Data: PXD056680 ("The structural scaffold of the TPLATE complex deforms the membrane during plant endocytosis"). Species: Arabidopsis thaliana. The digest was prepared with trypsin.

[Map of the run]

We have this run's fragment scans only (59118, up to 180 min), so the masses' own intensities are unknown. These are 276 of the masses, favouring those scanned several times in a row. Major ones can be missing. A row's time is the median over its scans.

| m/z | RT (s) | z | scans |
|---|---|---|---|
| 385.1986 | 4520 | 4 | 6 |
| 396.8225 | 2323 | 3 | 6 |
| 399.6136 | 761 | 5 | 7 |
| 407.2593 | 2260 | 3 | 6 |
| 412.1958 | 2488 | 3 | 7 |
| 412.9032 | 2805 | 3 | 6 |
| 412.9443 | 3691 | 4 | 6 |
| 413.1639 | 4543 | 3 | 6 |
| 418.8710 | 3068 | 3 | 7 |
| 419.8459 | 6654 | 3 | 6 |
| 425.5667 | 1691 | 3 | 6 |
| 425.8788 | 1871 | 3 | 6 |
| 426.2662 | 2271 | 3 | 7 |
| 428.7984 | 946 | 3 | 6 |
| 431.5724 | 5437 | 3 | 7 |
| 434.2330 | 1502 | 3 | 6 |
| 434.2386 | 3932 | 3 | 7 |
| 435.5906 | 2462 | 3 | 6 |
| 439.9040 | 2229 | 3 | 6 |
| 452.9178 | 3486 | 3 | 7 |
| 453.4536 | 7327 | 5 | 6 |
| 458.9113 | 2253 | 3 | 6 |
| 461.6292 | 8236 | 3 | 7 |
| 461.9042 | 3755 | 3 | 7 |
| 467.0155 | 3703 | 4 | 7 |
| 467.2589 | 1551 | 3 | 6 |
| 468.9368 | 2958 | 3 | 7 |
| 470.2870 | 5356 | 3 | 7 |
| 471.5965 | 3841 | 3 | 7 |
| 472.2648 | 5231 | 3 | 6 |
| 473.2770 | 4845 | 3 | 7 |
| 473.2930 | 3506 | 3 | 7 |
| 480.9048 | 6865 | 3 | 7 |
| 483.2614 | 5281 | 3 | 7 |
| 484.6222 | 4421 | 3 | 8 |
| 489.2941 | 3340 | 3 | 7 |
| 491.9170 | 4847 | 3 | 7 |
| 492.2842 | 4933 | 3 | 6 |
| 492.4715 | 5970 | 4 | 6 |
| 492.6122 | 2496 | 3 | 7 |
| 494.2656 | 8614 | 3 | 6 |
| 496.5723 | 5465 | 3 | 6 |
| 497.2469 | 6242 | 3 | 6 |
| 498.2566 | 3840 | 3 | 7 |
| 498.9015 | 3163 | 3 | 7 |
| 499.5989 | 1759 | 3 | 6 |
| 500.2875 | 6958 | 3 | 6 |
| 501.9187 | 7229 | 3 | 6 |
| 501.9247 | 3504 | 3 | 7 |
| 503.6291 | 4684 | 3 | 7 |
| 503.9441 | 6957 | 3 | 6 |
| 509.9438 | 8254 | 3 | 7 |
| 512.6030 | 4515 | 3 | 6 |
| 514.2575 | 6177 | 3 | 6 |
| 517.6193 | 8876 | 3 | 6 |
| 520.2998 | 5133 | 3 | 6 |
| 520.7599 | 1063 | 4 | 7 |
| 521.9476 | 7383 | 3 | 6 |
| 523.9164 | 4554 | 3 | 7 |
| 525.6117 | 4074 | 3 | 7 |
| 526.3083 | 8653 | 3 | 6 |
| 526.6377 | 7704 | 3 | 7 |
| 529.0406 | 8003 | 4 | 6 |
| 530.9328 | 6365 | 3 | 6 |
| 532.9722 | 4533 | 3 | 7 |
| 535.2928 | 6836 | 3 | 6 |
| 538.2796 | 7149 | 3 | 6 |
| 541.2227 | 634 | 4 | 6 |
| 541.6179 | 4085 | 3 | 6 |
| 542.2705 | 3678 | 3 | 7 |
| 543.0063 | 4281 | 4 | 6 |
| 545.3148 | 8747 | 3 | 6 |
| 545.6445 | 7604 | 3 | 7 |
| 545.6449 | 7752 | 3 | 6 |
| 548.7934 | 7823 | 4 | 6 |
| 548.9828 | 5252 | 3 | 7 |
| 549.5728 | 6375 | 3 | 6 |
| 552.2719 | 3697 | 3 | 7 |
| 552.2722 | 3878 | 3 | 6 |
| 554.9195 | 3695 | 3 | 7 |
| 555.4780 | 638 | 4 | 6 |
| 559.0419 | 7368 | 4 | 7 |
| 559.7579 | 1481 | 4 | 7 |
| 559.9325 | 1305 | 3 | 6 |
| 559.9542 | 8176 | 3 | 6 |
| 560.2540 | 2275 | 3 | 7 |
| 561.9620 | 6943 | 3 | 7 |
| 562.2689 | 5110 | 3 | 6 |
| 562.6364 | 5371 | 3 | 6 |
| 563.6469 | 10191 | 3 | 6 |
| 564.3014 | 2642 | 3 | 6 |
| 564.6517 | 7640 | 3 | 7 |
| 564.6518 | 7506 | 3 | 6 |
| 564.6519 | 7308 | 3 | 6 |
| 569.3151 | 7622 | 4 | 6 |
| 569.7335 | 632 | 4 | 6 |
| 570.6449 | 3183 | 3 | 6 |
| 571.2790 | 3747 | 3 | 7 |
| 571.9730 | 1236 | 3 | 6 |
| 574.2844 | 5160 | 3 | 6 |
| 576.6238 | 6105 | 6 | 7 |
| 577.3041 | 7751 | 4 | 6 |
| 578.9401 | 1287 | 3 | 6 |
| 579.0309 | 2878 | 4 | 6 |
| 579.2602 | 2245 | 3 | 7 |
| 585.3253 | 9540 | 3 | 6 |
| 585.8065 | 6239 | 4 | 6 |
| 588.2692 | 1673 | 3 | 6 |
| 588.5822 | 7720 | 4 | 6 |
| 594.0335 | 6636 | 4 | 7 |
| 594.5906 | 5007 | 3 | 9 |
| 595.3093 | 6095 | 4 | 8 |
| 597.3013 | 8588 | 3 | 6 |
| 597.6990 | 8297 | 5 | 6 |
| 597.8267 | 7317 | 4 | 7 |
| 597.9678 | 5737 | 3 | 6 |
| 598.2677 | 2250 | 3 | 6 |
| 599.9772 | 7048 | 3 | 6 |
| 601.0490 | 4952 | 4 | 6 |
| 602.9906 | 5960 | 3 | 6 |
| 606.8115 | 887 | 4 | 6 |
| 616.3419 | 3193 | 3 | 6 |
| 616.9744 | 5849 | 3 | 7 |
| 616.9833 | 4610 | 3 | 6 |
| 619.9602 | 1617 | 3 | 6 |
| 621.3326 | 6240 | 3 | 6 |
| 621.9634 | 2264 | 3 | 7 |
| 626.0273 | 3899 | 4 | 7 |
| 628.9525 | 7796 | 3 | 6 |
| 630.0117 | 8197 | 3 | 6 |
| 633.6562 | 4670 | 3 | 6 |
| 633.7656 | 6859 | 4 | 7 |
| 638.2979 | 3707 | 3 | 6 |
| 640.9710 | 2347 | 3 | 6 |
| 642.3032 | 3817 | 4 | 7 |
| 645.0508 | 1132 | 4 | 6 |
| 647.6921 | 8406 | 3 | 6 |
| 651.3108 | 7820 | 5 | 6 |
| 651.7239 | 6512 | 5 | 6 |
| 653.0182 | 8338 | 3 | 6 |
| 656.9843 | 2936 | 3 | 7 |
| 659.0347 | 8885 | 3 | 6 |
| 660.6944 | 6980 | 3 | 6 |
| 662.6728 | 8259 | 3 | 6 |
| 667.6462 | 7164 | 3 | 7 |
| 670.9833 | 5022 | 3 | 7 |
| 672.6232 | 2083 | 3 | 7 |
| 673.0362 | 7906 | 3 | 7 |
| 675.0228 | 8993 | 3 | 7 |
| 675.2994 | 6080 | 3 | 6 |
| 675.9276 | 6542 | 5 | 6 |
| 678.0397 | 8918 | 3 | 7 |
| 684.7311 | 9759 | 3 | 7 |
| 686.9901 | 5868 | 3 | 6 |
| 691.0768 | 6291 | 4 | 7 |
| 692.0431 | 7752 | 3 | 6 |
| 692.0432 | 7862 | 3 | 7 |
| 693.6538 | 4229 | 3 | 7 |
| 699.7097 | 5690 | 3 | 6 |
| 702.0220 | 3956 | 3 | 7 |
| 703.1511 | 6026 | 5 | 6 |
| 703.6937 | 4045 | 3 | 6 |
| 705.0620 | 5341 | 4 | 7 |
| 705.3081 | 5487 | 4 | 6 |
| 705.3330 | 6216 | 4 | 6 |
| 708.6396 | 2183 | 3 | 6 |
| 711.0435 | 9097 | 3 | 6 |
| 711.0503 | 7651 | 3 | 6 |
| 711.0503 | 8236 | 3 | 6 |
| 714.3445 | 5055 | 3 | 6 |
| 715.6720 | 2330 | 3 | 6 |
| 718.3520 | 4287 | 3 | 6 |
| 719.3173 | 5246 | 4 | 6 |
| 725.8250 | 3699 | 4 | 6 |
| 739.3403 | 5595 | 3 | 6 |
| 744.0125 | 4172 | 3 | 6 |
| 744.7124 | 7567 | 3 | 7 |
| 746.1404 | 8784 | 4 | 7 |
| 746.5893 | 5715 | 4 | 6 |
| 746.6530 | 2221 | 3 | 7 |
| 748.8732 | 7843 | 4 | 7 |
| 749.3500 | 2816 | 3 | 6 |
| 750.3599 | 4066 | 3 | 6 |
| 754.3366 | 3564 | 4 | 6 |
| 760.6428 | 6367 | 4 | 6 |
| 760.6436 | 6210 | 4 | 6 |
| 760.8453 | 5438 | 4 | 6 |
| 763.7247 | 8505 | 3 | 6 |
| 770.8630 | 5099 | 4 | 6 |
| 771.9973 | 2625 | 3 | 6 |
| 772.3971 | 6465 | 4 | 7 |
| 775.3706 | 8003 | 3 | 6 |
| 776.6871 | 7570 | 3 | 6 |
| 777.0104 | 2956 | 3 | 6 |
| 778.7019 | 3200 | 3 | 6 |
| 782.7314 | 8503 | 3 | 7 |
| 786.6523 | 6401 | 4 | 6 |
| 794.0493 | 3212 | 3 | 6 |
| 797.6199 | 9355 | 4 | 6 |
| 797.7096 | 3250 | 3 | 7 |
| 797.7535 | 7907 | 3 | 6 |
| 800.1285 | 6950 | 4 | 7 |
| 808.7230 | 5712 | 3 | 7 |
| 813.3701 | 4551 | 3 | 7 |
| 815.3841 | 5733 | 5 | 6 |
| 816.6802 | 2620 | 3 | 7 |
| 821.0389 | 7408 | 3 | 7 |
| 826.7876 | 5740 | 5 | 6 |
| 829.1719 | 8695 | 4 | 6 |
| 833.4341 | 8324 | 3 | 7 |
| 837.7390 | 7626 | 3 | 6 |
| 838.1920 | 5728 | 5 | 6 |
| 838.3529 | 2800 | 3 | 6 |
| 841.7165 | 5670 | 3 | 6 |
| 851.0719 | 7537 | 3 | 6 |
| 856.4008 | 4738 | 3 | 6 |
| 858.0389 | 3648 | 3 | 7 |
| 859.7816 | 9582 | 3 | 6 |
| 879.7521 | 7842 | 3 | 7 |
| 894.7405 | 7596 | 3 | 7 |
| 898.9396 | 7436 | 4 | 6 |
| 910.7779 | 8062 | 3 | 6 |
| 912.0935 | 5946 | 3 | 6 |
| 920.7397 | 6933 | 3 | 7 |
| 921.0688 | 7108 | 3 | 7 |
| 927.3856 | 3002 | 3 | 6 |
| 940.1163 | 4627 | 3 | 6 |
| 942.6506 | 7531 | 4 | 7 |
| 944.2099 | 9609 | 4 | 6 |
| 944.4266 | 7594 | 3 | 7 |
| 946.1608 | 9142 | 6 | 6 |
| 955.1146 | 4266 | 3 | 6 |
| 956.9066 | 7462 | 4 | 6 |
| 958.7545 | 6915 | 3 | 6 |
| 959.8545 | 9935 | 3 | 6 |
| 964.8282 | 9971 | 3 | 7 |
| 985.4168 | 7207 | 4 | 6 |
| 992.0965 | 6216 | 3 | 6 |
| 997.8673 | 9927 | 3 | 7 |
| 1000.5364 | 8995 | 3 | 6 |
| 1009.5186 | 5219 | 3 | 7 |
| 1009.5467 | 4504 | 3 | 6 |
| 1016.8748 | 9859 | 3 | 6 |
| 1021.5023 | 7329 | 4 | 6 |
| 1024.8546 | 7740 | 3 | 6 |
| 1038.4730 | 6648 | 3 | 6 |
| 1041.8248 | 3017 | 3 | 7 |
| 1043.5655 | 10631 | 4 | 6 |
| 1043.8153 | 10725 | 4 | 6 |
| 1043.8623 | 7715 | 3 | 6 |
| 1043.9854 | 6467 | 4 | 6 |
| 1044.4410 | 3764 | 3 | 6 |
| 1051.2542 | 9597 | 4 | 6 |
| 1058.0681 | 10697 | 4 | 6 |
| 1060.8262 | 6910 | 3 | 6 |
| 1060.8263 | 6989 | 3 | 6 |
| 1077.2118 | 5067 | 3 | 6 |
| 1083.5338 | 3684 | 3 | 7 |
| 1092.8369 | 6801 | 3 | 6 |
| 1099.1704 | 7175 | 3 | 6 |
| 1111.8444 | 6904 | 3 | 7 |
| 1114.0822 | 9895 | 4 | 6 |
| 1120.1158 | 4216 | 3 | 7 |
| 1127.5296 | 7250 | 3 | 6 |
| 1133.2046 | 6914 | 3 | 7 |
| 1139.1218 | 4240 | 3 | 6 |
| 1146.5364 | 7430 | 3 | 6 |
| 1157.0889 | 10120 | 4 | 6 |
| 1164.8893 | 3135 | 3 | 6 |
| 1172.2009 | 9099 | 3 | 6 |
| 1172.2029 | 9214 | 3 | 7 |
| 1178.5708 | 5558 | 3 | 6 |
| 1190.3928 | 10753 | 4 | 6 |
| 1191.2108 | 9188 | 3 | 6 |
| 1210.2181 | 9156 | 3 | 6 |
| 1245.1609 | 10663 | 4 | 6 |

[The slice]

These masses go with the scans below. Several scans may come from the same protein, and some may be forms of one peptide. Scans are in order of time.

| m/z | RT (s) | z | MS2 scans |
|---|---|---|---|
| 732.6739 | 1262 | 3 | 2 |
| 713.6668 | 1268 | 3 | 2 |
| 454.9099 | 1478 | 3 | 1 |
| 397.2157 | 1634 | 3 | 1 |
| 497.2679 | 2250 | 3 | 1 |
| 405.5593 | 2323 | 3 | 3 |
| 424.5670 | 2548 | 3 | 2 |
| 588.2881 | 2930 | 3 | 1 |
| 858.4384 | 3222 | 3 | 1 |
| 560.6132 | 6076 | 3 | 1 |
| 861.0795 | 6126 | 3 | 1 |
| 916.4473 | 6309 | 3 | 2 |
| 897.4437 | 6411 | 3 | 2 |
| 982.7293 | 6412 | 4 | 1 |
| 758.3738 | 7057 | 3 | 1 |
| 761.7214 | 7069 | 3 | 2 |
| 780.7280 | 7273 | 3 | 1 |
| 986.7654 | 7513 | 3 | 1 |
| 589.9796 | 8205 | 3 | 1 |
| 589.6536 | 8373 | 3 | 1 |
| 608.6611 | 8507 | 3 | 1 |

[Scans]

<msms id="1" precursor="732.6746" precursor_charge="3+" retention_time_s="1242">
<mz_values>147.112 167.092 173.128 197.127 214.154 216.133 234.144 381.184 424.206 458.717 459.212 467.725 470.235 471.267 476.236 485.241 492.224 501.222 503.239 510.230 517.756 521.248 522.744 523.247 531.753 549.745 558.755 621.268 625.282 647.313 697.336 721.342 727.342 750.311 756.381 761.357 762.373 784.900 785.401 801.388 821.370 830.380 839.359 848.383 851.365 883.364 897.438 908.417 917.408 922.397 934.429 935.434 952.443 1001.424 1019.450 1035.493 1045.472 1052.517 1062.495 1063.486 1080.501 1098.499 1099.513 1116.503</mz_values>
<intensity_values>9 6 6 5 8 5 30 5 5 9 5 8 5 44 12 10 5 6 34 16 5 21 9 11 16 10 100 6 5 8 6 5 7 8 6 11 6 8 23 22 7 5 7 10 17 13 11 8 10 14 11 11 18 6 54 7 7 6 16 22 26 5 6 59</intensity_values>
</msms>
Fragment matches:
* 147.112 = y1
* 234.144 = y2
* 492.224 = y4
* 621.268 = y5
* 750.311 = y6
* 851.365 = y7
* 922.397 = y8
* 1019.450 = y9
* 510.230 = y9(2+)
* 1116.503 = y10
* 558.755 = y10(2+)
* 952.443 = b9
* 1080.501 = b10
* 917.408 = b17(2+)
* 216.133 = y2-H2O
* 1001.424 = y9-H2O
* 501.222 = y9-H2O(2+)
* 1098.499 = y10-H2O
* 549.745 = y10-H2O(2+)
* 647.313 = b5-NH3
* 761.357 = b7-NH3
* 381.184 = b7-NH3(2+)
* 848.383 = b8-NH3
* 424.206 = b8-H2O(2+)
* 934.429 = b9-H2O
* 467.725 = b9-H2O(2+)
* 1062.495 = b10-H2O
* 1063.486 = b10-NH3
* 531.753 = b10-H2O(2+)
* 908.417 = b17-H2O(2+)
* 214.154 = a2
* 625.282 = int(PPATEE)
* 935.434 = b9-H2O isotope
Candidate sequences:
* QLLDH(cam)GGSSQPPATEEEESK (tentative)
* (cam)-QLLDHGGSSQPPATEEEESK (doubtful)
* QLLD(cam)HGGSSQPPATEEEESK (doubtful)

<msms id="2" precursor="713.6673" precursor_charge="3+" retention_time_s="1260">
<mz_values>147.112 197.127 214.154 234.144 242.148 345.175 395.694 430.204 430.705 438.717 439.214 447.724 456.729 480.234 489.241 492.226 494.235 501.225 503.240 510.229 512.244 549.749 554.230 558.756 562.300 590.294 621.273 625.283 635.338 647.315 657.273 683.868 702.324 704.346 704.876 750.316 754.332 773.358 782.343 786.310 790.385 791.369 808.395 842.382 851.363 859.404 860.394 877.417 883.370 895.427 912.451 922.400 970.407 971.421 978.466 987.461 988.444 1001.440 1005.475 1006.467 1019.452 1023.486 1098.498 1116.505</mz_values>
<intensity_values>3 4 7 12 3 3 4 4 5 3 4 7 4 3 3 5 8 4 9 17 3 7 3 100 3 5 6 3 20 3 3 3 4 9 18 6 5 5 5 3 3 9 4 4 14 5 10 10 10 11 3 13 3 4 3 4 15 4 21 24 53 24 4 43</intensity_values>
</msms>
Fragment matches:
* 147.112 = y1
* 234.144 = y2
* 492.226 = y4
* 621.273 = y5
* 750.316 = y6
* 851.363 = y7
* 922.400 = y8
* 1019.452 = y9
* 510.229 = y9(2+)
* 1116.505 = y10
* 558.756 = y10(2+)
* 242.148 = b2
* 808.395 = b8
* 895.427 = b9
* 1023.486 = b10
* 512.244 = b10(2+)
* 345.175 = y3-H2O
* 1001.440 = y9-H2O
* 501.225 = y9-H2O(2+)
* 1098.498 = y10-H2O
* 549.749 = y10-H2O(2+)
* 590.294 = b5-NH3
* 647.315 = b6-NH3
* 790.385 = b8-H2O
* 791.369 = b8-NH3
* 395.694 = b8-H2O(2+)
* 877.417 = b9-H2O
* 439.214 = b9-H2O(2+)
* 1005.475 = b10-H2O
* 1006.467 = b10-NH3
* 503.240 = b10-H2O(2+)
* 214.154 = a2
* 625.283 = int(PPATEE)
* 657.273 = int(PATEEE)
Candidate sequences:
* QLLDHGGSSQPPATEEEESK (confident)

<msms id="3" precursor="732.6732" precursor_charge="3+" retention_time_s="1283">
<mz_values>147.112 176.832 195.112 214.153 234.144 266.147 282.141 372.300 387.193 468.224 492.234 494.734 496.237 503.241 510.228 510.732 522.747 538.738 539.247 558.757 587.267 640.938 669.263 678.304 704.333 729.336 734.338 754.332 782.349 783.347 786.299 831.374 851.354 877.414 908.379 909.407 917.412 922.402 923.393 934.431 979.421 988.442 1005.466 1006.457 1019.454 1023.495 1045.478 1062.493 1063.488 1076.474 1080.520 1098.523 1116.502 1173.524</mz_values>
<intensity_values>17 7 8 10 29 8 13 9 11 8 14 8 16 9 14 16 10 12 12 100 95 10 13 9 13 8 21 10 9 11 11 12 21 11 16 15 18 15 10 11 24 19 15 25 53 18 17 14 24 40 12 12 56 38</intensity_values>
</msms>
Fragment matches:
* 147.112 = y1
* 234.144 = y2
* 492.234 = y4
* 678.304 = y5
* 908.379 = y7
* 979.421 = y8
* 1076.474 = y9
* 538.738 = y9(2+)
* 1173.524 = y10
* 587.267 = y10(2+)
* 1023.495 = b10
* 917.412 = b17(2+)
* 729.336 = y13-H2O(2+)
* 704.333 = b7-NH3
* 877.414 = b9-H2O
* 1005.466 = b10-H2O
* 1006.457 = b10-NH3
* 503.241 = b10-H2O(2+)
* 214.153 = a2
* 195.112 = int(PP)
* 266.147 = int(PPA)
* 496.237 = int(PPATE)
Candidate sequences:
* QLLDHGGSSQPPATEE(cam)EESK (doubtful)
* QLLDHGGSSQPPATE(cam)EEESK (doubtful)

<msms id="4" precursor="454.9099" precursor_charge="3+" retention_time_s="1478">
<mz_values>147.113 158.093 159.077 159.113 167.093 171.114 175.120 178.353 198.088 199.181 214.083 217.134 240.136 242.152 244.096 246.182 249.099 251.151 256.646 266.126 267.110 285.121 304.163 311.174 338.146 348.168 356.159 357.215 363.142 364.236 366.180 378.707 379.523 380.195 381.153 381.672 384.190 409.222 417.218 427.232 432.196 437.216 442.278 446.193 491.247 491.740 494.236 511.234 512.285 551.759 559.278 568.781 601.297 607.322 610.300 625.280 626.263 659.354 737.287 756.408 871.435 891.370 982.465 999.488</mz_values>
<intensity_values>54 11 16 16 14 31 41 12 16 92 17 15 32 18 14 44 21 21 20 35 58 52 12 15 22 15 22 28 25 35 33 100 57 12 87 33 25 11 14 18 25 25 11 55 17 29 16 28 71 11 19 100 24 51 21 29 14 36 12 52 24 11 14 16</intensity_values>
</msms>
Fragment matches:
* 147.113 = y1
* 246.182 = y2
* 512.285 = y4
* 256.646 = y4(2+)
* 659.354 = y5
* 756.408 = y6
* 378.707 = y6(2+)
* 871.435 = y7
* 999.488 = y8
* 568.781 = y9(2+)
* 379.523 = y9(3+)
* 364.236 = b3
* 607.322 = b5
* 304.163 = b5(2+)
* 559.278 = b9(2+)
* 357.215 = y3-H2O
* 982.465 = y8-NH3
* 491.247 = y8-H2O(2+)
* 491.740 = y8-NH3(2+)
* 417.218 = b7-H2O(2+)
* 199.181 = a2
* 244.096 = int(QD)
* 249.099 = int(HE-H2O)
* 251.151 = int(IH)
* 266.126 = int(HQ)
* 267.110 = int(HE)
* 348.168 = int(HEV-H2O)
* 366.180 = int(HEV)
* 381.153 = int(HQD)
* 494.236 = int(IHQD)
* 511.234 = int(PFHE)
* 610.300 = int(PFHEV)
Candidate sequences:
* LIHQDPFHEVK (confident)

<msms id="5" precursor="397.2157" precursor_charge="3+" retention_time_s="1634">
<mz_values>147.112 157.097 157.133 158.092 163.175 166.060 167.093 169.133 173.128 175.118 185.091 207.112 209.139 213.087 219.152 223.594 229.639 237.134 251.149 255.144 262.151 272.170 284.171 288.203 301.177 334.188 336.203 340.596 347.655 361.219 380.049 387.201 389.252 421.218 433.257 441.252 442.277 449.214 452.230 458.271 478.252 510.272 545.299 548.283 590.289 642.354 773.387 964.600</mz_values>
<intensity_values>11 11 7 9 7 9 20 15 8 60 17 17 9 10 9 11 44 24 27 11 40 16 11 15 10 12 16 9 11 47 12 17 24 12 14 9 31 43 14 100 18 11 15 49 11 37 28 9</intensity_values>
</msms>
Fragment matches:
* 175.118 = y1
* 262.151 = y2
* 361.219 = y3
* 458.271 = y4
* 229.639 = y4(2+)
* 545.299 = y5
* 642.354 = y6
* 213.087 = b2
* 449.214 = b4
* 548.283 = b5
* 158.092 = y1-NH3
* 185.091 = a2
* 421.218 = a4
* 209.139 = int(VH-CO)
* 237.134 = int(VH)
* 334.188 = int(PVH)
* 336.203 = int(VHV)
* 433.257 = int(PVHV)
Candidate sequences:
* DPVHVPSPVSR (confident)

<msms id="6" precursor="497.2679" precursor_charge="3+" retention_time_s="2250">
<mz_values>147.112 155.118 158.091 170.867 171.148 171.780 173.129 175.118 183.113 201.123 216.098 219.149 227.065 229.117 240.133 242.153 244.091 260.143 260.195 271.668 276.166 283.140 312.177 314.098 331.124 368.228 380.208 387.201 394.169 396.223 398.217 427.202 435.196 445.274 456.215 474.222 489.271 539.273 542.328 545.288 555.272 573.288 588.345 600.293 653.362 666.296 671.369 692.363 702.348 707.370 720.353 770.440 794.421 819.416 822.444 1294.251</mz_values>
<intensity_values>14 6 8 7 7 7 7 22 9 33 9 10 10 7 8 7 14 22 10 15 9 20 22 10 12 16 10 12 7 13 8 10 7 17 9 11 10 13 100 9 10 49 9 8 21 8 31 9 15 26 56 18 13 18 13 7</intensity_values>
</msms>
Fragment matches:
* 147.112 = y1
* 260.195 = y2
* 445.274 = y4
* 542.328 = y5
* 271.668 = y5(2+)
* 671.369 = y6
* 770.440 = y7
* 474.222 = b4
* 573.288 = b5
* 720.353 = b6
* 819.416 = b7
* 653.362 = y6-H2O
* 240.133 = b2-H2O
* 456.215 = b4-H2O
* 555.272 = b5-H2O
* 702.348 = b6-H2O
* 545.288 = a5
* 692.363 = a6
* 173.129 = int(TV-CO)
* 183.113 = int(TV-H2O)
* 201.123 = int(TV)
* 229.117 = int(VE)
* 283.140 = int(PAN)
* 396.223 = int(PANI)
Candidate sequences:
* KEDTVFVEPANIK (confident)

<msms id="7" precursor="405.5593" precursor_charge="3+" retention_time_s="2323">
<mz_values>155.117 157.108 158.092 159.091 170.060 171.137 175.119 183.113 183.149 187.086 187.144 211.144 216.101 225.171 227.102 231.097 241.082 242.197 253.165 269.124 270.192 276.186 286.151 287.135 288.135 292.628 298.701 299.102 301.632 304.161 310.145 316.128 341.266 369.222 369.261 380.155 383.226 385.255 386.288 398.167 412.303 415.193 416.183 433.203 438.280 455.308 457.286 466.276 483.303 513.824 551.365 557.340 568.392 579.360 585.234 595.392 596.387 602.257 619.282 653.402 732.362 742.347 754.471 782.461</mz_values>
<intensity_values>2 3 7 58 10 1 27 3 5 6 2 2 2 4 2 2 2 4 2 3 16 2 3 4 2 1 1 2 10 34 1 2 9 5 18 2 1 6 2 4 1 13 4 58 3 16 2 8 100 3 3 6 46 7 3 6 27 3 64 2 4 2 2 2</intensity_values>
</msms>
Fragment matches:
* 175.119 = y1
* 304.161 = y2
* 433.203 = y3
* 619.282 = y4
* 310.145 = y4(2+)
* 732.362 = y5
* 270.192 = b2
* 369.261 = b3
* 483.303 = b4
* 596.387 = b5
* 298.701 = b5(2+)
* 782.461 = b6
* 157.108 = y1-H2O
* 158.092 = y1-NH3
* 286.151 = y2-H2O
* 287.135 = y2-NH3
* 415.193 = y3-H2O
* 602.257 = y4-NH3
* 301.632 = y4-NH3(2+)
* 253.165 = b2-NH3
* 466.276 = b4-NH3
* 579.360 = b5-NH3
* 383.226 = b6-NH3(2+)
* 242.197 = a2
* 341.266 = a3
* 455.308 = a4
* 568.392 = a5
* 754.471 = a6
* 288.135 = int(WE-CO)
* 316.128 = int(WE)
* 159.091 = W immonium
Candidate sequences:
* RLVNIWEER (confident)

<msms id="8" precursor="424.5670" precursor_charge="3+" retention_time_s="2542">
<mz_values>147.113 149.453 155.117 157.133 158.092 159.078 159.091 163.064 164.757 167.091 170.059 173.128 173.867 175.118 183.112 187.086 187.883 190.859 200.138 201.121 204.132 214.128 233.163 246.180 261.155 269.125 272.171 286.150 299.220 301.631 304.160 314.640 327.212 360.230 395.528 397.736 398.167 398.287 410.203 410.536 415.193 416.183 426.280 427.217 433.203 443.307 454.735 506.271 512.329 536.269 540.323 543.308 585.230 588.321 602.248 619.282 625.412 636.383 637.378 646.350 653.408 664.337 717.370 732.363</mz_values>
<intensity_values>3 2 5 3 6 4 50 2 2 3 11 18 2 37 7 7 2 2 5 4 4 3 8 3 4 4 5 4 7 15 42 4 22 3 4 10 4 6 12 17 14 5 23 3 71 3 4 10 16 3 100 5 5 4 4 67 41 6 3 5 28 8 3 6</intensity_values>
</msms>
Relative to scan 7, this peptide measures about 57.02 Da heavier. Shared peaks include scan 7's y1, y2, y3, y4 and y5. Shifted by that mass: that scan's b2 to 327.212, b3 to 426.280, b4 to 540.323, b5 to 653.408.
Fragment matches:
* 175.118 = y1
* 304.160 = y2
* 433.203 = y3
* 619.282 = y4
* 732.363 = y5
* 214.128 = b1
* 327.212 = b2
* 426.280 = b3
* 540.323 = b4
* 653.408 = b5
* 158.092 = y1-NH3
* 286.150 = y2-H2O
* 415.193 = y3-H2O
* 602.248 = y4-NH3
* 301.631 = y4-NH3(2+)
* 636.383 = b5-NH3
* 299.220 = a2
* 398.287 = a3
* 512.329 = a4
* 625.412 = a5
* 159.091 = W immonium
Candidate sequences:
* (cam)-RLVNIWEER (fairly confident)

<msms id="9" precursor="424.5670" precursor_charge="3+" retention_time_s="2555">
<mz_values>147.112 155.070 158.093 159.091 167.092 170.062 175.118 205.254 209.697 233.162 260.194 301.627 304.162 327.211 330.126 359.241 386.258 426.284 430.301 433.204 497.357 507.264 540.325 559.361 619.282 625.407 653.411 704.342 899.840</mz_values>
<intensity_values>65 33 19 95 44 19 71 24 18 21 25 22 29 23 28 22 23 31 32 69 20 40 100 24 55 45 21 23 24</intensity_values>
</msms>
Same precursor as scan 8 and at about the same time. Recurring here: that scan's b2, b3, b4, b5, y1, y2, y3 and y4.
Fragment matches:
* 175.118 = y1
* 304.162 = y2
* 433.204 = y3
* 619.282 = y4
* 327.211 = b2
* 426.284 = b3
* 540.325 = b4
* 653.411 = b5
* 158.093 = y1-NH3
* 301.627 = y4-NH3(2+)
* 159.091 = W immonium
Candidate sequences:
* (cam)-RLVNIWEER (leaning)

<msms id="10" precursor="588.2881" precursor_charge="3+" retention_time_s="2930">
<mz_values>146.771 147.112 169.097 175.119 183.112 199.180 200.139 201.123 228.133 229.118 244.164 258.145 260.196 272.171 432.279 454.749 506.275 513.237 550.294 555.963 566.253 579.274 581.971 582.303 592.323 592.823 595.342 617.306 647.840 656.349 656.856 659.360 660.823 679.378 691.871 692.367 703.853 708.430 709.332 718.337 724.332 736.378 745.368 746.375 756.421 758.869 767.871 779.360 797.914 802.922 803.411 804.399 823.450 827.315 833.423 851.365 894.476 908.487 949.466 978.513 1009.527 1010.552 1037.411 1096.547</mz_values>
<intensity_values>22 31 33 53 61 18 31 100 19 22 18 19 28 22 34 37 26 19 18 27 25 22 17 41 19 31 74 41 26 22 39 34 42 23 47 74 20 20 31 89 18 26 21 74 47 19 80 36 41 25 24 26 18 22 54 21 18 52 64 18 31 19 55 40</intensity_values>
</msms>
Fragment matches:
* 147.112 = y1
* 260.196 = y2
* 432.279 = y4
* 595.342 = y5
* 708.430 = y6
* 823.450 = y7
* 1009.527 = y9
* 1096.547 = y10
* 617.306 = y11(2+)
* 660.823 = y12(2+)
* 718.337 = y13(2+)
* 767.871 = y14(2+)
* 229.118 = b2
* 709.332 = y13-H2O(2+)
* 758.869 = y14-H2O(2+)
* 1037.411 = b10-H2O
* 201.123 = a2
Candidate sequences:
* EVVDSHSDADIYTALK (confident)

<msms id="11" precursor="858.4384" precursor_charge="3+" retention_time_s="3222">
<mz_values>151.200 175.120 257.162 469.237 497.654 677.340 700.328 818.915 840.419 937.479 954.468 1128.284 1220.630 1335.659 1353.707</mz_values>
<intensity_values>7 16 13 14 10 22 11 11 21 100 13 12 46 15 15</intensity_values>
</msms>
Fragment matches:
* 175.120 = y1
* 937.479 = y9
* 469.237 = y9(2+)
* 1220.630 = y12
* 1335.659 = y13
* 840.419 = b10
* 954.468 = b11
* 677.340 = b15(2+)
* 818.915 = b18(2+)
Candidate sequences:
* GGGLGGKPSENVGKDPSVPSFSGSSIR (tentative)

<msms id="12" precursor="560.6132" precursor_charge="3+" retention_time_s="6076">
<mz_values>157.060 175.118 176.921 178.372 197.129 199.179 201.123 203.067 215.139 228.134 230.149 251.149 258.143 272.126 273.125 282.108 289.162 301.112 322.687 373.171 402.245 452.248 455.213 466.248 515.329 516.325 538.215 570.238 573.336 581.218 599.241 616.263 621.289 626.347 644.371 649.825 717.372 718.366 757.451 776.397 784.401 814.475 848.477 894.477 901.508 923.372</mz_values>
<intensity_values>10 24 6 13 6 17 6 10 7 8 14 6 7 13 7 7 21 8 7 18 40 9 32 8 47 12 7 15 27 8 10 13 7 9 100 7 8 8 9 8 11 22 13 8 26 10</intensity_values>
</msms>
Fragment matches:
* 175.118 = y1
* 289.162 = y2
* 402.245 = y3
* 515.329 = y4
* 644.371 = y5
* 322.687 = y5(2+)
* 757.451 = y6
* 814.475 = y7
* 901.508 = y8
* 203.067 = b2
* 923.372 = b9
* 228.134 = int(NL)
* 258.143 = int(SGI)
Candidate sequences:
* SDNLDAYSGIELLNR (confident)

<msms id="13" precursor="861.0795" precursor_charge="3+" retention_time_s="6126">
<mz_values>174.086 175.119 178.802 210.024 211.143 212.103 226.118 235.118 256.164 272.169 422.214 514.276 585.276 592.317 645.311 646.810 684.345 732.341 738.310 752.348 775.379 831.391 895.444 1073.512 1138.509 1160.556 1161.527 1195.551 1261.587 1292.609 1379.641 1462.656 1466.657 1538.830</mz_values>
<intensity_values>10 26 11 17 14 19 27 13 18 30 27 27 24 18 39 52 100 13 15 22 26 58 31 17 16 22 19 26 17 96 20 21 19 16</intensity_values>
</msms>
Fragment matches:
* 175.119 = y1
* 272.169 = y2
* 514.276 = y4
* 645.311 = y5
* 831.391 = y6
* 1073.512 = y8
* 1160.556 = y9
* 1261.587 = y10
* 422.214 = b4
* 585.276 = b5
* 684.345 = b6
* 895.444 = b8
* 1195.551 = b21-NH3(2+)
* 212.103 = int(PN)
* 226.118 = int(PQ)
Candidate sequences:
* HGNIYVPNPQAETSEIWMQNPR (confident)

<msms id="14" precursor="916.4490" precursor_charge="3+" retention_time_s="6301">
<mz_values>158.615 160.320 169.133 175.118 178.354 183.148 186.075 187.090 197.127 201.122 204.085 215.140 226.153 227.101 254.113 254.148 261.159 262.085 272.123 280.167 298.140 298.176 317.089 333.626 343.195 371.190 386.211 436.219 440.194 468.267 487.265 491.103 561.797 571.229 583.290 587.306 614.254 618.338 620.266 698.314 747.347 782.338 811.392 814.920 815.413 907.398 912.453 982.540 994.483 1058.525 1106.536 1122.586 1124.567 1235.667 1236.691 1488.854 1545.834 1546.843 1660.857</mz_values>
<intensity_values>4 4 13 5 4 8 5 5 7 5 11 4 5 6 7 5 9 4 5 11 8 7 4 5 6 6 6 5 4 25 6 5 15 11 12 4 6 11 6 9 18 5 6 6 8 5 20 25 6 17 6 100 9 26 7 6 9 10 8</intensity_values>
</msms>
Fragment matches:
* 175.118 = y1
* 468.267 = y3
* 583.290 = y4
* 698.314 = y5
* 811.392 = y6
* 912.453 = y7
* 1122.586 = y9
* 561.797 = y9(2+)
* 1235.667 = y10
* 618.338 = y10(2+)
* 1545.834 = y14
* 1660.857 = y15
* 1058.525 = y20(2+)
* 272.123 = b3
* 371.190 = b4
* 254.113 = b3-H2O
* 614.254 = b6-H2O
* 343.195 = a4
* 169.133 = int(PV-CO)
* 197.127 = int(PV)
* 201.122 = int(VT)
* 227.101 = int(PE)
* 254.148 = int(PGV)
* 262.085 = int(TC(cam))
* 280.167 = int(PVT-H2O)
* 298.140 = int(PEA)
* 298.176 = int(PVT)
* 571.229 = int(PEASAD)
* 1546.843 = y14 isotope
Candidate sequences:
* SSPVTC(cam)PEASADGPGVLPITIDDH(cam)VR (leaning)

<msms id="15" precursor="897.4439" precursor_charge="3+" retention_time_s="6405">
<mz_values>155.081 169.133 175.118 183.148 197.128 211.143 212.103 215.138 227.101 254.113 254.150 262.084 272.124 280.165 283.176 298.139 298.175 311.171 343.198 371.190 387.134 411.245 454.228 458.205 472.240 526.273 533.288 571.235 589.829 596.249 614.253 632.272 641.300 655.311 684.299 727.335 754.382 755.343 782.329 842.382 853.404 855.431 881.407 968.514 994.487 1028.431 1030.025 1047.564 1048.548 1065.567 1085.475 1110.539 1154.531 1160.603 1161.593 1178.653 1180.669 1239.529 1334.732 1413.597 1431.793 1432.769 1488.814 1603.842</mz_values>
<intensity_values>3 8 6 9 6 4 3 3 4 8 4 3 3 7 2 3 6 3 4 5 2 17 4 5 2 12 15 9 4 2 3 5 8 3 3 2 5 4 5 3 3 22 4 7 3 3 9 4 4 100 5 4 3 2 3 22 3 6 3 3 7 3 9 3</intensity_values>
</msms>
Fragment matches:
* 175.118 = y1
* 411.245 = y3
* 526.273 = y4
* 641.300 = y5
* 754.382 = y6
* 855.431 = y7
* 968.514 = y8
* 1065.567 = y9
* 533.288 = y9(2+)
* 1178.653 = y10
* 589.829 = y10(2+)
* 1334.732 = y12
* 1431.793 = y13
* 1488.814 = y14
* 1603.842 = y15
* 1030.025 = y20(2+)
* 272.124 = b3
* 371.190 = b4
* 472.240 = b5
* 632.272 = b6
* 1413.597 = b15
* 1047.564 = y9-H2O
* 1048.548 = y9-NH3
* 254.113 = b3-H2O
* 454.228 = b5-H2O
* 614.253 = b6-H2O
* 343.198 = a4
* 155.081 = int(GP)
* 169.133 = int(PV-CO)
* 183.148 = int(LP-CO)
* 197.128 = int(PV)
* 211.143 = int(LP)
* 212.103 = int(GPG)
* 215.138 = int(IT)
* 227.101 = int(PE)
* 254.150 = int(PGV)
* 262.084 = int(TC(cam))
* 280.165 = int(PVT-H2O)
* 298.139 = int(PEA)
* 298.175 = int(PVT)
* 311.171 = int(GPGV)
* 387.134 = int(C(cam)PE)
* 458.205 = int(PVTC(cam))
* 571.235 = int(PEASAD)
* 684.299 = int(PVTC(cam)PE)
Candidate sequences:
* SSPVTC(cam)PEASADGPGVLPITIDDHVR (confident)

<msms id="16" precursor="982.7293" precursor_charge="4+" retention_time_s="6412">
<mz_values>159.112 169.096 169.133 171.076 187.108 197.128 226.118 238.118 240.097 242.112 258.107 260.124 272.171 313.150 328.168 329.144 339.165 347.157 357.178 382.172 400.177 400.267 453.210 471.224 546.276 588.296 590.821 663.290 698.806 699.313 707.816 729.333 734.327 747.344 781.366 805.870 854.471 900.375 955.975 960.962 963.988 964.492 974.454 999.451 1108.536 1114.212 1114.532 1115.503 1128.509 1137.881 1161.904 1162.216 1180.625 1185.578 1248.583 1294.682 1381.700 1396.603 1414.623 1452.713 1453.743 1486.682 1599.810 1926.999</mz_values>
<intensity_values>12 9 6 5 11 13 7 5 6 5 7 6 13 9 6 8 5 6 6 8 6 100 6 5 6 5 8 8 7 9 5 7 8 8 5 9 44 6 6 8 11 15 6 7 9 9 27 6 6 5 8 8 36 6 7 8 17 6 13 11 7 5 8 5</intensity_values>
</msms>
Fragment matches:
* 400.267 = y3
* 854.471 = y7
* 1180.625 = y10
* 590.821 = y10(2+)
* 1294.682 = y11
* 1381.700 = y12
* 1599.810 = y14
* 1926.999 = y17
* 963.988 = y17(2+)
* 1114.212 = y30(3+)
* 1137.881 = y31(3+)
* 187.108 = b2
* 588.296 = b7
* 169.096 = b2-H2O
* 357.178 = b4-H2O
* 1414.623 = b28-NH3(2+)
* 159.112 = a2
* 169.133 = int(PV-CO)
* 197.128 = int(PV)
* 226.118 = int(PQ)
* 240.097 = int(EQ-H2O)
* 242.112 = int(STA-H2O)
* 258.107 = int(EQ)
* 260.124 = int(STA)
* 313.150 = int(PQS)
* 328.168 = int(PVM)
* 347.157 = int(SSTA)
* 546.276 = int(PVMFA)
* 964.492 = y17(2+) isotope
Candidate sequences:
* VSSTAAAPQSFTHSDVEQSAPVMFASNPTQPLEDPRK (fairly confident)

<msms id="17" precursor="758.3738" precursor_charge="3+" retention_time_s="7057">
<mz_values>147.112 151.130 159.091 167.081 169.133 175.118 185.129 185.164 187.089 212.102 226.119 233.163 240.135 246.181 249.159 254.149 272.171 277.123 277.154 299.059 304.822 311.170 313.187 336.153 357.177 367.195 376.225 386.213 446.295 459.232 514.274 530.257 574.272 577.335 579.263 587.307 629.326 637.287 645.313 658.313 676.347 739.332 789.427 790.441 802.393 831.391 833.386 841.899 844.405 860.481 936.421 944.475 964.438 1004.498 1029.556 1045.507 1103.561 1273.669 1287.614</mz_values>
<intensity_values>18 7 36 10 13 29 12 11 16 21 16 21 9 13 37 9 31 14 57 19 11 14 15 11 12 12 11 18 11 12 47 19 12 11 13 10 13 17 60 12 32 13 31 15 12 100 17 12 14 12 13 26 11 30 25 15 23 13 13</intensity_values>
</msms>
Against scan 13, the neutral mass is about 308.12 Da lighter. Recurring here: scan 13's y1, y2, y4, y5 and y6. Shifted by that mass: scan 13's b5 to 277.154 (b2 here), b6 to 376.225 (b3 here).
Fragment matches:
* 175.118 = y1
* 272.171 = y2
* 386.213 = y3
* 514.274 = y4
* 645.313 = y5
* 831.391 = y6
* 944.475 = y7
* 277.154 = b2
* 376.225 = b3
* 249.159 = a2
* 311.170 = int(VPN)
* 159.091 = W immonium
Candidate sequences:
* IYVPNPQAETSEIWMQNPR (confident)

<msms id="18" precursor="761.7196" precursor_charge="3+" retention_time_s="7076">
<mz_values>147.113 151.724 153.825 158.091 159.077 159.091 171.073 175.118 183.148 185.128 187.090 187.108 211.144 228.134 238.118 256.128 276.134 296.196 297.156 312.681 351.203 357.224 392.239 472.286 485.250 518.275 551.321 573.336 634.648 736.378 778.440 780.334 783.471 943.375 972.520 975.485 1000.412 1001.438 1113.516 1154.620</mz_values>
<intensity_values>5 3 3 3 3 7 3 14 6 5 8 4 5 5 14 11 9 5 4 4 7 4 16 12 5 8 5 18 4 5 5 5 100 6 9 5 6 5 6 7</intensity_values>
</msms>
Fragment matches:
* 175.118 = y1
* 472.286 = y4
* 573.336 = y5
* 783.471 = y7
* 392.239 = y7(2+)
* 276.134 = b2
* 780.334 = b7
* 1000.412 = b9
* 1113.516 = b10
* 158.091 = y1-NH3
* 357.224 = y3-H2O
* 228.134 = y4-NH3(2+)
* 183.148 = int(PI-CO)
* 187.108 = int(SV)
* 211.144 = int(PI)
Candidate sequences:
* FQGQDGFYGINSSVPITPVTR (fairly confident)

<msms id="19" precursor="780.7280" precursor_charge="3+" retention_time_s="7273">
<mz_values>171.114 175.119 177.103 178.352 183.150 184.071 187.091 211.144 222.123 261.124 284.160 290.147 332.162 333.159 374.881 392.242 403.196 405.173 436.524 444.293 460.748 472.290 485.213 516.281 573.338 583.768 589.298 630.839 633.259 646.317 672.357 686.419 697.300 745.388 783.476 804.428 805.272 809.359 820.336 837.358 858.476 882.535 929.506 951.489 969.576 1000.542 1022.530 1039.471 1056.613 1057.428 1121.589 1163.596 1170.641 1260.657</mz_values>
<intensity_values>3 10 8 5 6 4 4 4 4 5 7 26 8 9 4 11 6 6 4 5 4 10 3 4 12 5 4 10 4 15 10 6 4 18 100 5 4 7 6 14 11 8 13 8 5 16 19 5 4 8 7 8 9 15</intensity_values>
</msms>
Against scan 18, this peptide measures about 57.03 Da heavier. The peaks in common include scan 18's y1, y4, y5, y7 and y7(2+). Moved by the same mass: scan 18's b2 to 333.159, b7 to 837.358, b9 to 1057.428.
Fragment matches:
* 175.119 = y1
* 472.290 = y4
* 573.338 = y5
* 686.419 = y6
* 783.476 = y7
* 392.242 = y7(2+)
* 882.535 = y8
* 969.576 = y9
* 1056.613 = y10
* 1170.641 = y11
* 333.159 = b2
* 633.259 = b5
* 837.358 = b7
* 1057.428 = b9
* 820.336 = b7-NH3
* 177.103 = a1
* 809.359 = a7
* 171.114 = int(GI)
* 183.150 = int(PI-CO)
* 211.144 = int(PI)
* 284.160 = int(SVP)
Candidate sequences:
* (cam)-FQGQDGFYGINSSVPITPVTR (leaning)

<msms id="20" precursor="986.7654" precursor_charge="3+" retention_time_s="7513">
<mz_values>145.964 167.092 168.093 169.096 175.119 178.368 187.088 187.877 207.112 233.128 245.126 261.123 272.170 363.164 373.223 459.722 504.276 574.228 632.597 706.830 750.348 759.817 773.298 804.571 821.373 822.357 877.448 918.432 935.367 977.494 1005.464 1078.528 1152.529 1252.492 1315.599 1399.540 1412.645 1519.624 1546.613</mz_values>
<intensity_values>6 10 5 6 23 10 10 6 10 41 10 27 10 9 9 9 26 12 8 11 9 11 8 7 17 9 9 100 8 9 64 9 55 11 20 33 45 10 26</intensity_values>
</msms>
Fragment matches:
* 175.119 = y1
* 504.276 = y4
* 750.348 = y6
* 821.373 = y7
* 918.432 = y8
* 459.722 = y8(2+)
* 1005.464 = y9
* 1152.529 = y10
* 1315.599 = y11
* 1412.645 = y12
* 706.830 = y12(2+)
* 363.164 = b3
* 1399.540 = b12
* 1546.613 = b13
* 1252.492 = b11-H2O
* 207.112 = a2
* 169.096 = int(PA)
* 233.128 = int(PY-CO)
* 245.126 = int(FP)
* 261.123 = int(PY)
Candidate sequences:
* FSQAYDNHGSYEFPYFSPAMDETVR (fairly confident)

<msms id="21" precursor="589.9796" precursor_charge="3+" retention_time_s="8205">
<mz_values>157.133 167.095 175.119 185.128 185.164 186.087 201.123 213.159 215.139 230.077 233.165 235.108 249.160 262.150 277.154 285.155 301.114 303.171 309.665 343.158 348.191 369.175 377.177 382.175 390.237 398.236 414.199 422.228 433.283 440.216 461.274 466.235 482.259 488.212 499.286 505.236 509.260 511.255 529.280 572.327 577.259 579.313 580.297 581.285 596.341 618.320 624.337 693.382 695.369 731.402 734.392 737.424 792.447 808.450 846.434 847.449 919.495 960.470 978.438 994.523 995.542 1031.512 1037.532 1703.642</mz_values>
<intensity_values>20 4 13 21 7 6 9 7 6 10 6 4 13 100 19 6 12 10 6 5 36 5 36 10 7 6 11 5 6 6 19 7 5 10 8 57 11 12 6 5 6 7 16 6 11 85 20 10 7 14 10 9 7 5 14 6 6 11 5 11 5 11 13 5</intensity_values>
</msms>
Fragment matches:
* 175.119 = y1
* 262.150 = y2
* 377.177 = y3
* 505.236 = y4
* 618.320 = y5
* 309.665 = y5(2+)
* 731.402 = y6
* 846.434 = y7
* 960.470 = y8
* 1031.512 = y9
* 185.128 = b2
* 348.191 = b3
* 461.274 = b4
* 624.337 = b5
* 737.424 = b6
* 808.450 = b7
* 1037.532 = b9
* 488.212 = y4-NH3
* 157.133 = a2
* 433.283 = a4
* 596.341 = a5
* 186.087 = int(AN)
* 230.077 = int(ND)
* 235.108 = int(AY)
* 249.160 = int(YL-CO)
* 277.154 = int(YL)
* 301.114 = int(AND)
* 343.158 = int(NDI)
* 390.237 = int(LYL)
* 414.199 = int(LAND)
* 440.216 = int(YLY)
* 511.255 = int(AYLY)
Candidate sequences:
* LAYLYLANDILQN(deam)SR (confident)

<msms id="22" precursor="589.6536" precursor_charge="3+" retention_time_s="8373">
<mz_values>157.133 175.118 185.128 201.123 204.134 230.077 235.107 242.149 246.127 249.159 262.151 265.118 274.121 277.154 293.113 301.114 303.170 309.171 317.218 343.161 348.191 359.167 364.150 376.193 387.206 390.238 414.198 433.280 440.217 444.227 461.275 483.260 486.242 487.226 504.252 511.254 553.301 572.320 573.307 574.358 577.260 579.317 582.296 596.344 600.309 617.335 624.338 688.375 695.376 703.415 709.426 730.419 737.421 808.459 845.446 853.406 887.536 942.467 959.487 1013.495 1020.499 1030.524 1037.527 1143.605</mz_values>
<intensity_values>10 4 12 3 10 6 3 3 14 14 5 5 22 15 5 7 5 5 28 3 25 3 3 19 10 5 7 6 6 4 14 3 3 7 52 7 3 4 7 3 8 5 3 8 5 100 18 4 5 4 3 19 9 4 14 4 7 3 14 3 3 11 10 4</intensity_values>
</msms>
Relative to scan 21, the neutral mass is about 0.98 Da lighter. Shared peaks include that scan's b3, b4, b5, b6, b7, b9, y1 and y2. Shifted by that mass, divided by the ion's charge: that scan's y3 to 376.193, y4 to 504.252, y5 to 617.335, y5(2+) to 309.171, y6 to 730.419.
Fragment matches:
* 175.118 = y1
* 262.151 = y2
* 376.193 = y3
* 504.252 = y4
* 617.335 = y5
* 309.171 = y5(2+)
* 730.419 = y6
* 845.446 = y7
* 959.487 = y8
* 1030.524 = y9
* 1143.605 = y10
* 185.128 = b2
* 348.191 = b3
* 461.275 = b4
* 624.338 = b5
* 737.421 = b6
* 808.459 = b7
* 1037.527 = b9
* 359.167 = y3-NH3
* 486.242 = y4-H2O
* 487.226 = y4-NH3
* 600.309 = y5-NH3
* 942.467 = y8-NH3
* 1013.495 = y9-NH3
* 1020.499 = b9-NH3
* 157.133 = a2
* 433.280 = a4
* 596.344 = a5
* 709.426 = a6
* 230.077 = int(ND)
* 235.107 = int(AY)
* 242.149 = int(LQ)
* 249.159 = int(YL-CO)
* 277.154 = int(YL)
* 301.114 = int(AND)
* 343.161 = int(NDI)
* 390.238 = int(LYL)
* 414.198 = int(LAND)
* 440.217 = int(YLY)
* 511.254 = int(AYLY)
* 553.301 = int(YLYL)
Candidate sequences:
* LAYLYLANDILQNSR (confident)

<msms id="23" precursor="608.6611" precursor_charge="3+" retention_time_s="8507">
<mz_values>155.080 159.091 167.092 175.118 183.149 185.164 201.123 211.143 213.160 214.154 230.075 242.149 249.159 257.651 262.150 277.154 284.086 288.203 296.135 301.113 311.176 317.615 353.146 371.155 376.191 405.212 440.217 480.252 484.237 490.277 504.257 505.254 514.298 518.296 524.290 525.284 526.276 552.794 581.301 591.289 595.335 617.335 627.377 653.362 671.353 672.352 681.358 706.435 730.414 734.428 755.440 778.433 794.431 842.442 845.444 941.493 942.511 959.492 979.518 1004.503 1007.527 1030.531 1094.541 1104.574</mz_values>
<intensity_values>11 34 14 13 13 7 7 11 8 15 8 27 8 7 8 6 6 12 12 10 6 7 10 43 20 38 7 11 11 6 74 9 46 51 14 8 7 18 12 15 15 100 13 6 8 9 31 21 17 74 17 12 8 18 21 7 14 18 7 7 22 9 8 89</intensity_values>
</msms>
Compared with scan 22, the neutral mass is about 57.02 Da heavier. Recurring here: scan 22's y2, y3, y4, y5, y6, y7, y8 and y9. Shifted by that mass: that scan's b2 to 242.149, b3 to 405.212, b4 to 518.296, b5 to 681.358, b6 to 794.431.
Fragment matches:
* 175.118 = y1
* 262.150 = y2
* 376.191 = y3
* 504.257 = y4
* 617.335 = y5
* 730.414 = y6
* 845.444 = y7
* 959.492 = y8
* 480.252 = y8(2+)
* 1030.531 = y9
* 242.149 = b2
* 405.212 = b3
* 518.296 = b4
* 681.358 = b5
* 794.431 = b6
* 979.518 = b8
* 1094.541 = b9
* 941.493 = y8-H2O
* 214.154 = a2
* 653.362 = a5
* 230.075 = int(ND)
* 249.159 = int(YL-CO)
* 277.154 = int(YL)
* 301.113 = int(AND)
* 440.217 = int(YLY)
Candidate sequences:
* (cam)-LAYLYLANDILQNSR (leaning)

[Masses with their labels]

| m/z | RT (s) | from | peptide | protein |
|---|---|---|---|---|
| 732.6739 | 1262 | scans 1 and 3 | QLLDH(cam)GGSSQPPATEEEESK (uncertain) | CID domain-containing protein (A0A654FCF4), if the peptide is right |
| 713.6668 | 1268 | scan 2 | QLLDHGGSSQPPATEEEESK | CID domain-containing protein (A0A654FCF4) |
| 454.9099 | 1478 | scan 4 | LIHQDPFHEVK | GBF-interacting protein 1 N-terminal domain-containing protein (A0A654F6Z5) |
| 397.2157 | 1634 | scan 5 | DPVHVPSPVSR | GBF-interacting protein 1 N-terminal domain-containing protein (A0A654F6Z5) |
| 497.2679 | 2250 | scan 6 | KEDTVFVEPANIK | GBF-interacting protein 1 N-terminal domain-containing protein (A0A654F6Z5) |
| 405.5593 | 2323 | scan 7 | RLVNIWEER | CID domain-containing protein (A0A654FCF4) |
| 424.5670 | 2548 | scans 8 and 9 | (cam)-RLVNIWEER | CID domain-containing protein (A0A654FCF4) |
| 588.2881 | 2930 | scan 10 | EVVDSHSDADIYTALK | GBF-interacting protein 1 N-terminal domain-containing protein (A0A654F6Z5) |
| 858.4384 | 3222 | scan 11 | GGGLGGKPSENVGKDPSVPSFSGSSIR (uncertain) | GBF-interacting protein 1 N-terminal domain-containing protein (A0A654F6Z5), if the peptide is right |
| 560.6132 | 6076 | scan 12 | SDNLDAYSGIELLNR | GBF-interacting protein 1 N-terminal domain-containing protein (A0A654F6Z5) |
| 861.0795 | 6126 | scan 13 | HGNIYVPNPQAETSEIWMQNPR | GBF-interacting protein 1 N-terminal domain-containing protein (A0A654F6Z5) |
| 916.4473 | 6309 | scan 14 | SSPVTC(cam)PEASADGPGVLPITIDDH(cam)VR (uncertain) | GBF-interacting protein 1 N-terminal domain-containing protein (A0A654F6Z5), if the peptide is right |
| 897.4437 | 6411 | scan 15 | SSPVTC(cam)PEASADGPGVLPITIDDHVR | GBF-interacting protein 1 N-terminal domain-containing protein (A0A654F6Z5) |
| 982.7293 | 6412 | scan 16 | VSSTAAAPQSFTHSDVEQSAPVMFASNPTQPLEDPRK | CID domain-containing protein (A0A654FCF4) |
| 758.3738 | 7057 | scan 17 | IYVPNPQAETSEIWMQNPR | GBF-interacting protein 1 N-terminal domain-containing protein (A0A654F6Z5) |
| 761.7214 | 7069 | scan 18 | FQGQDGFYGINSSVPITPVTR | CID domain-containing protein (A0A654FCF4) |
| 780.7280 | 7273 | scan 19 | (cam)-FQGQDGFYGINSSVPITPVTR (uncertain) | CID domain-containing protein (A0A654FCF4), if the peptide is right |
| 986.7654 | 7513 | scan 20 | FSQAYDNHGSYEFPYFSPAMDETVR | GBF-interacting protein 1 N-terminal domain-containing protein (A0A654F6Z5) |
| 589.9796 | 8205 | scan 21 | LAYLYLANDILQN(deam)SR | CID domain-containing protein (A0A654FCF4) |
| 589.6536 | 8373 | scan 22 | LAYLYLANDILQNSR | CID domain-containing protein (A0A654FCF4) |
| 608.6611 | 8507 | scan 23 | (cam)-LAYLYLANDILQNSR (uncertain) | CID domain-containing protein (A0A654FCF4), if the peptide is right |

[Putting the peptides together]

- Scans 2, 7, 8, 16, 18, 21 and 22: 5 peptides of CID domain-containing protein (AN1_LOCUS14193, A0A654FCF4). These scans cover residues 58-72, 107-115, 278-297, 302-338 and 492-512 of its 513 residues. Scans 1, 3, 9, 19 and 23 may belong here too.
- Scans 4, 5, 6, 10, 12, 13, 15, 17 and 20: 9 peptides of GBF-interacting protein 1 N-terminal domain-containing protein (At3g13990, A0A654F6Z5). These scans cover residues 28-43, 56-66, 73-85, 240-250, 465-490, 515-529, 551-575 and 729-750 of its 848 residues. Scans 11 and 14 may belong here too.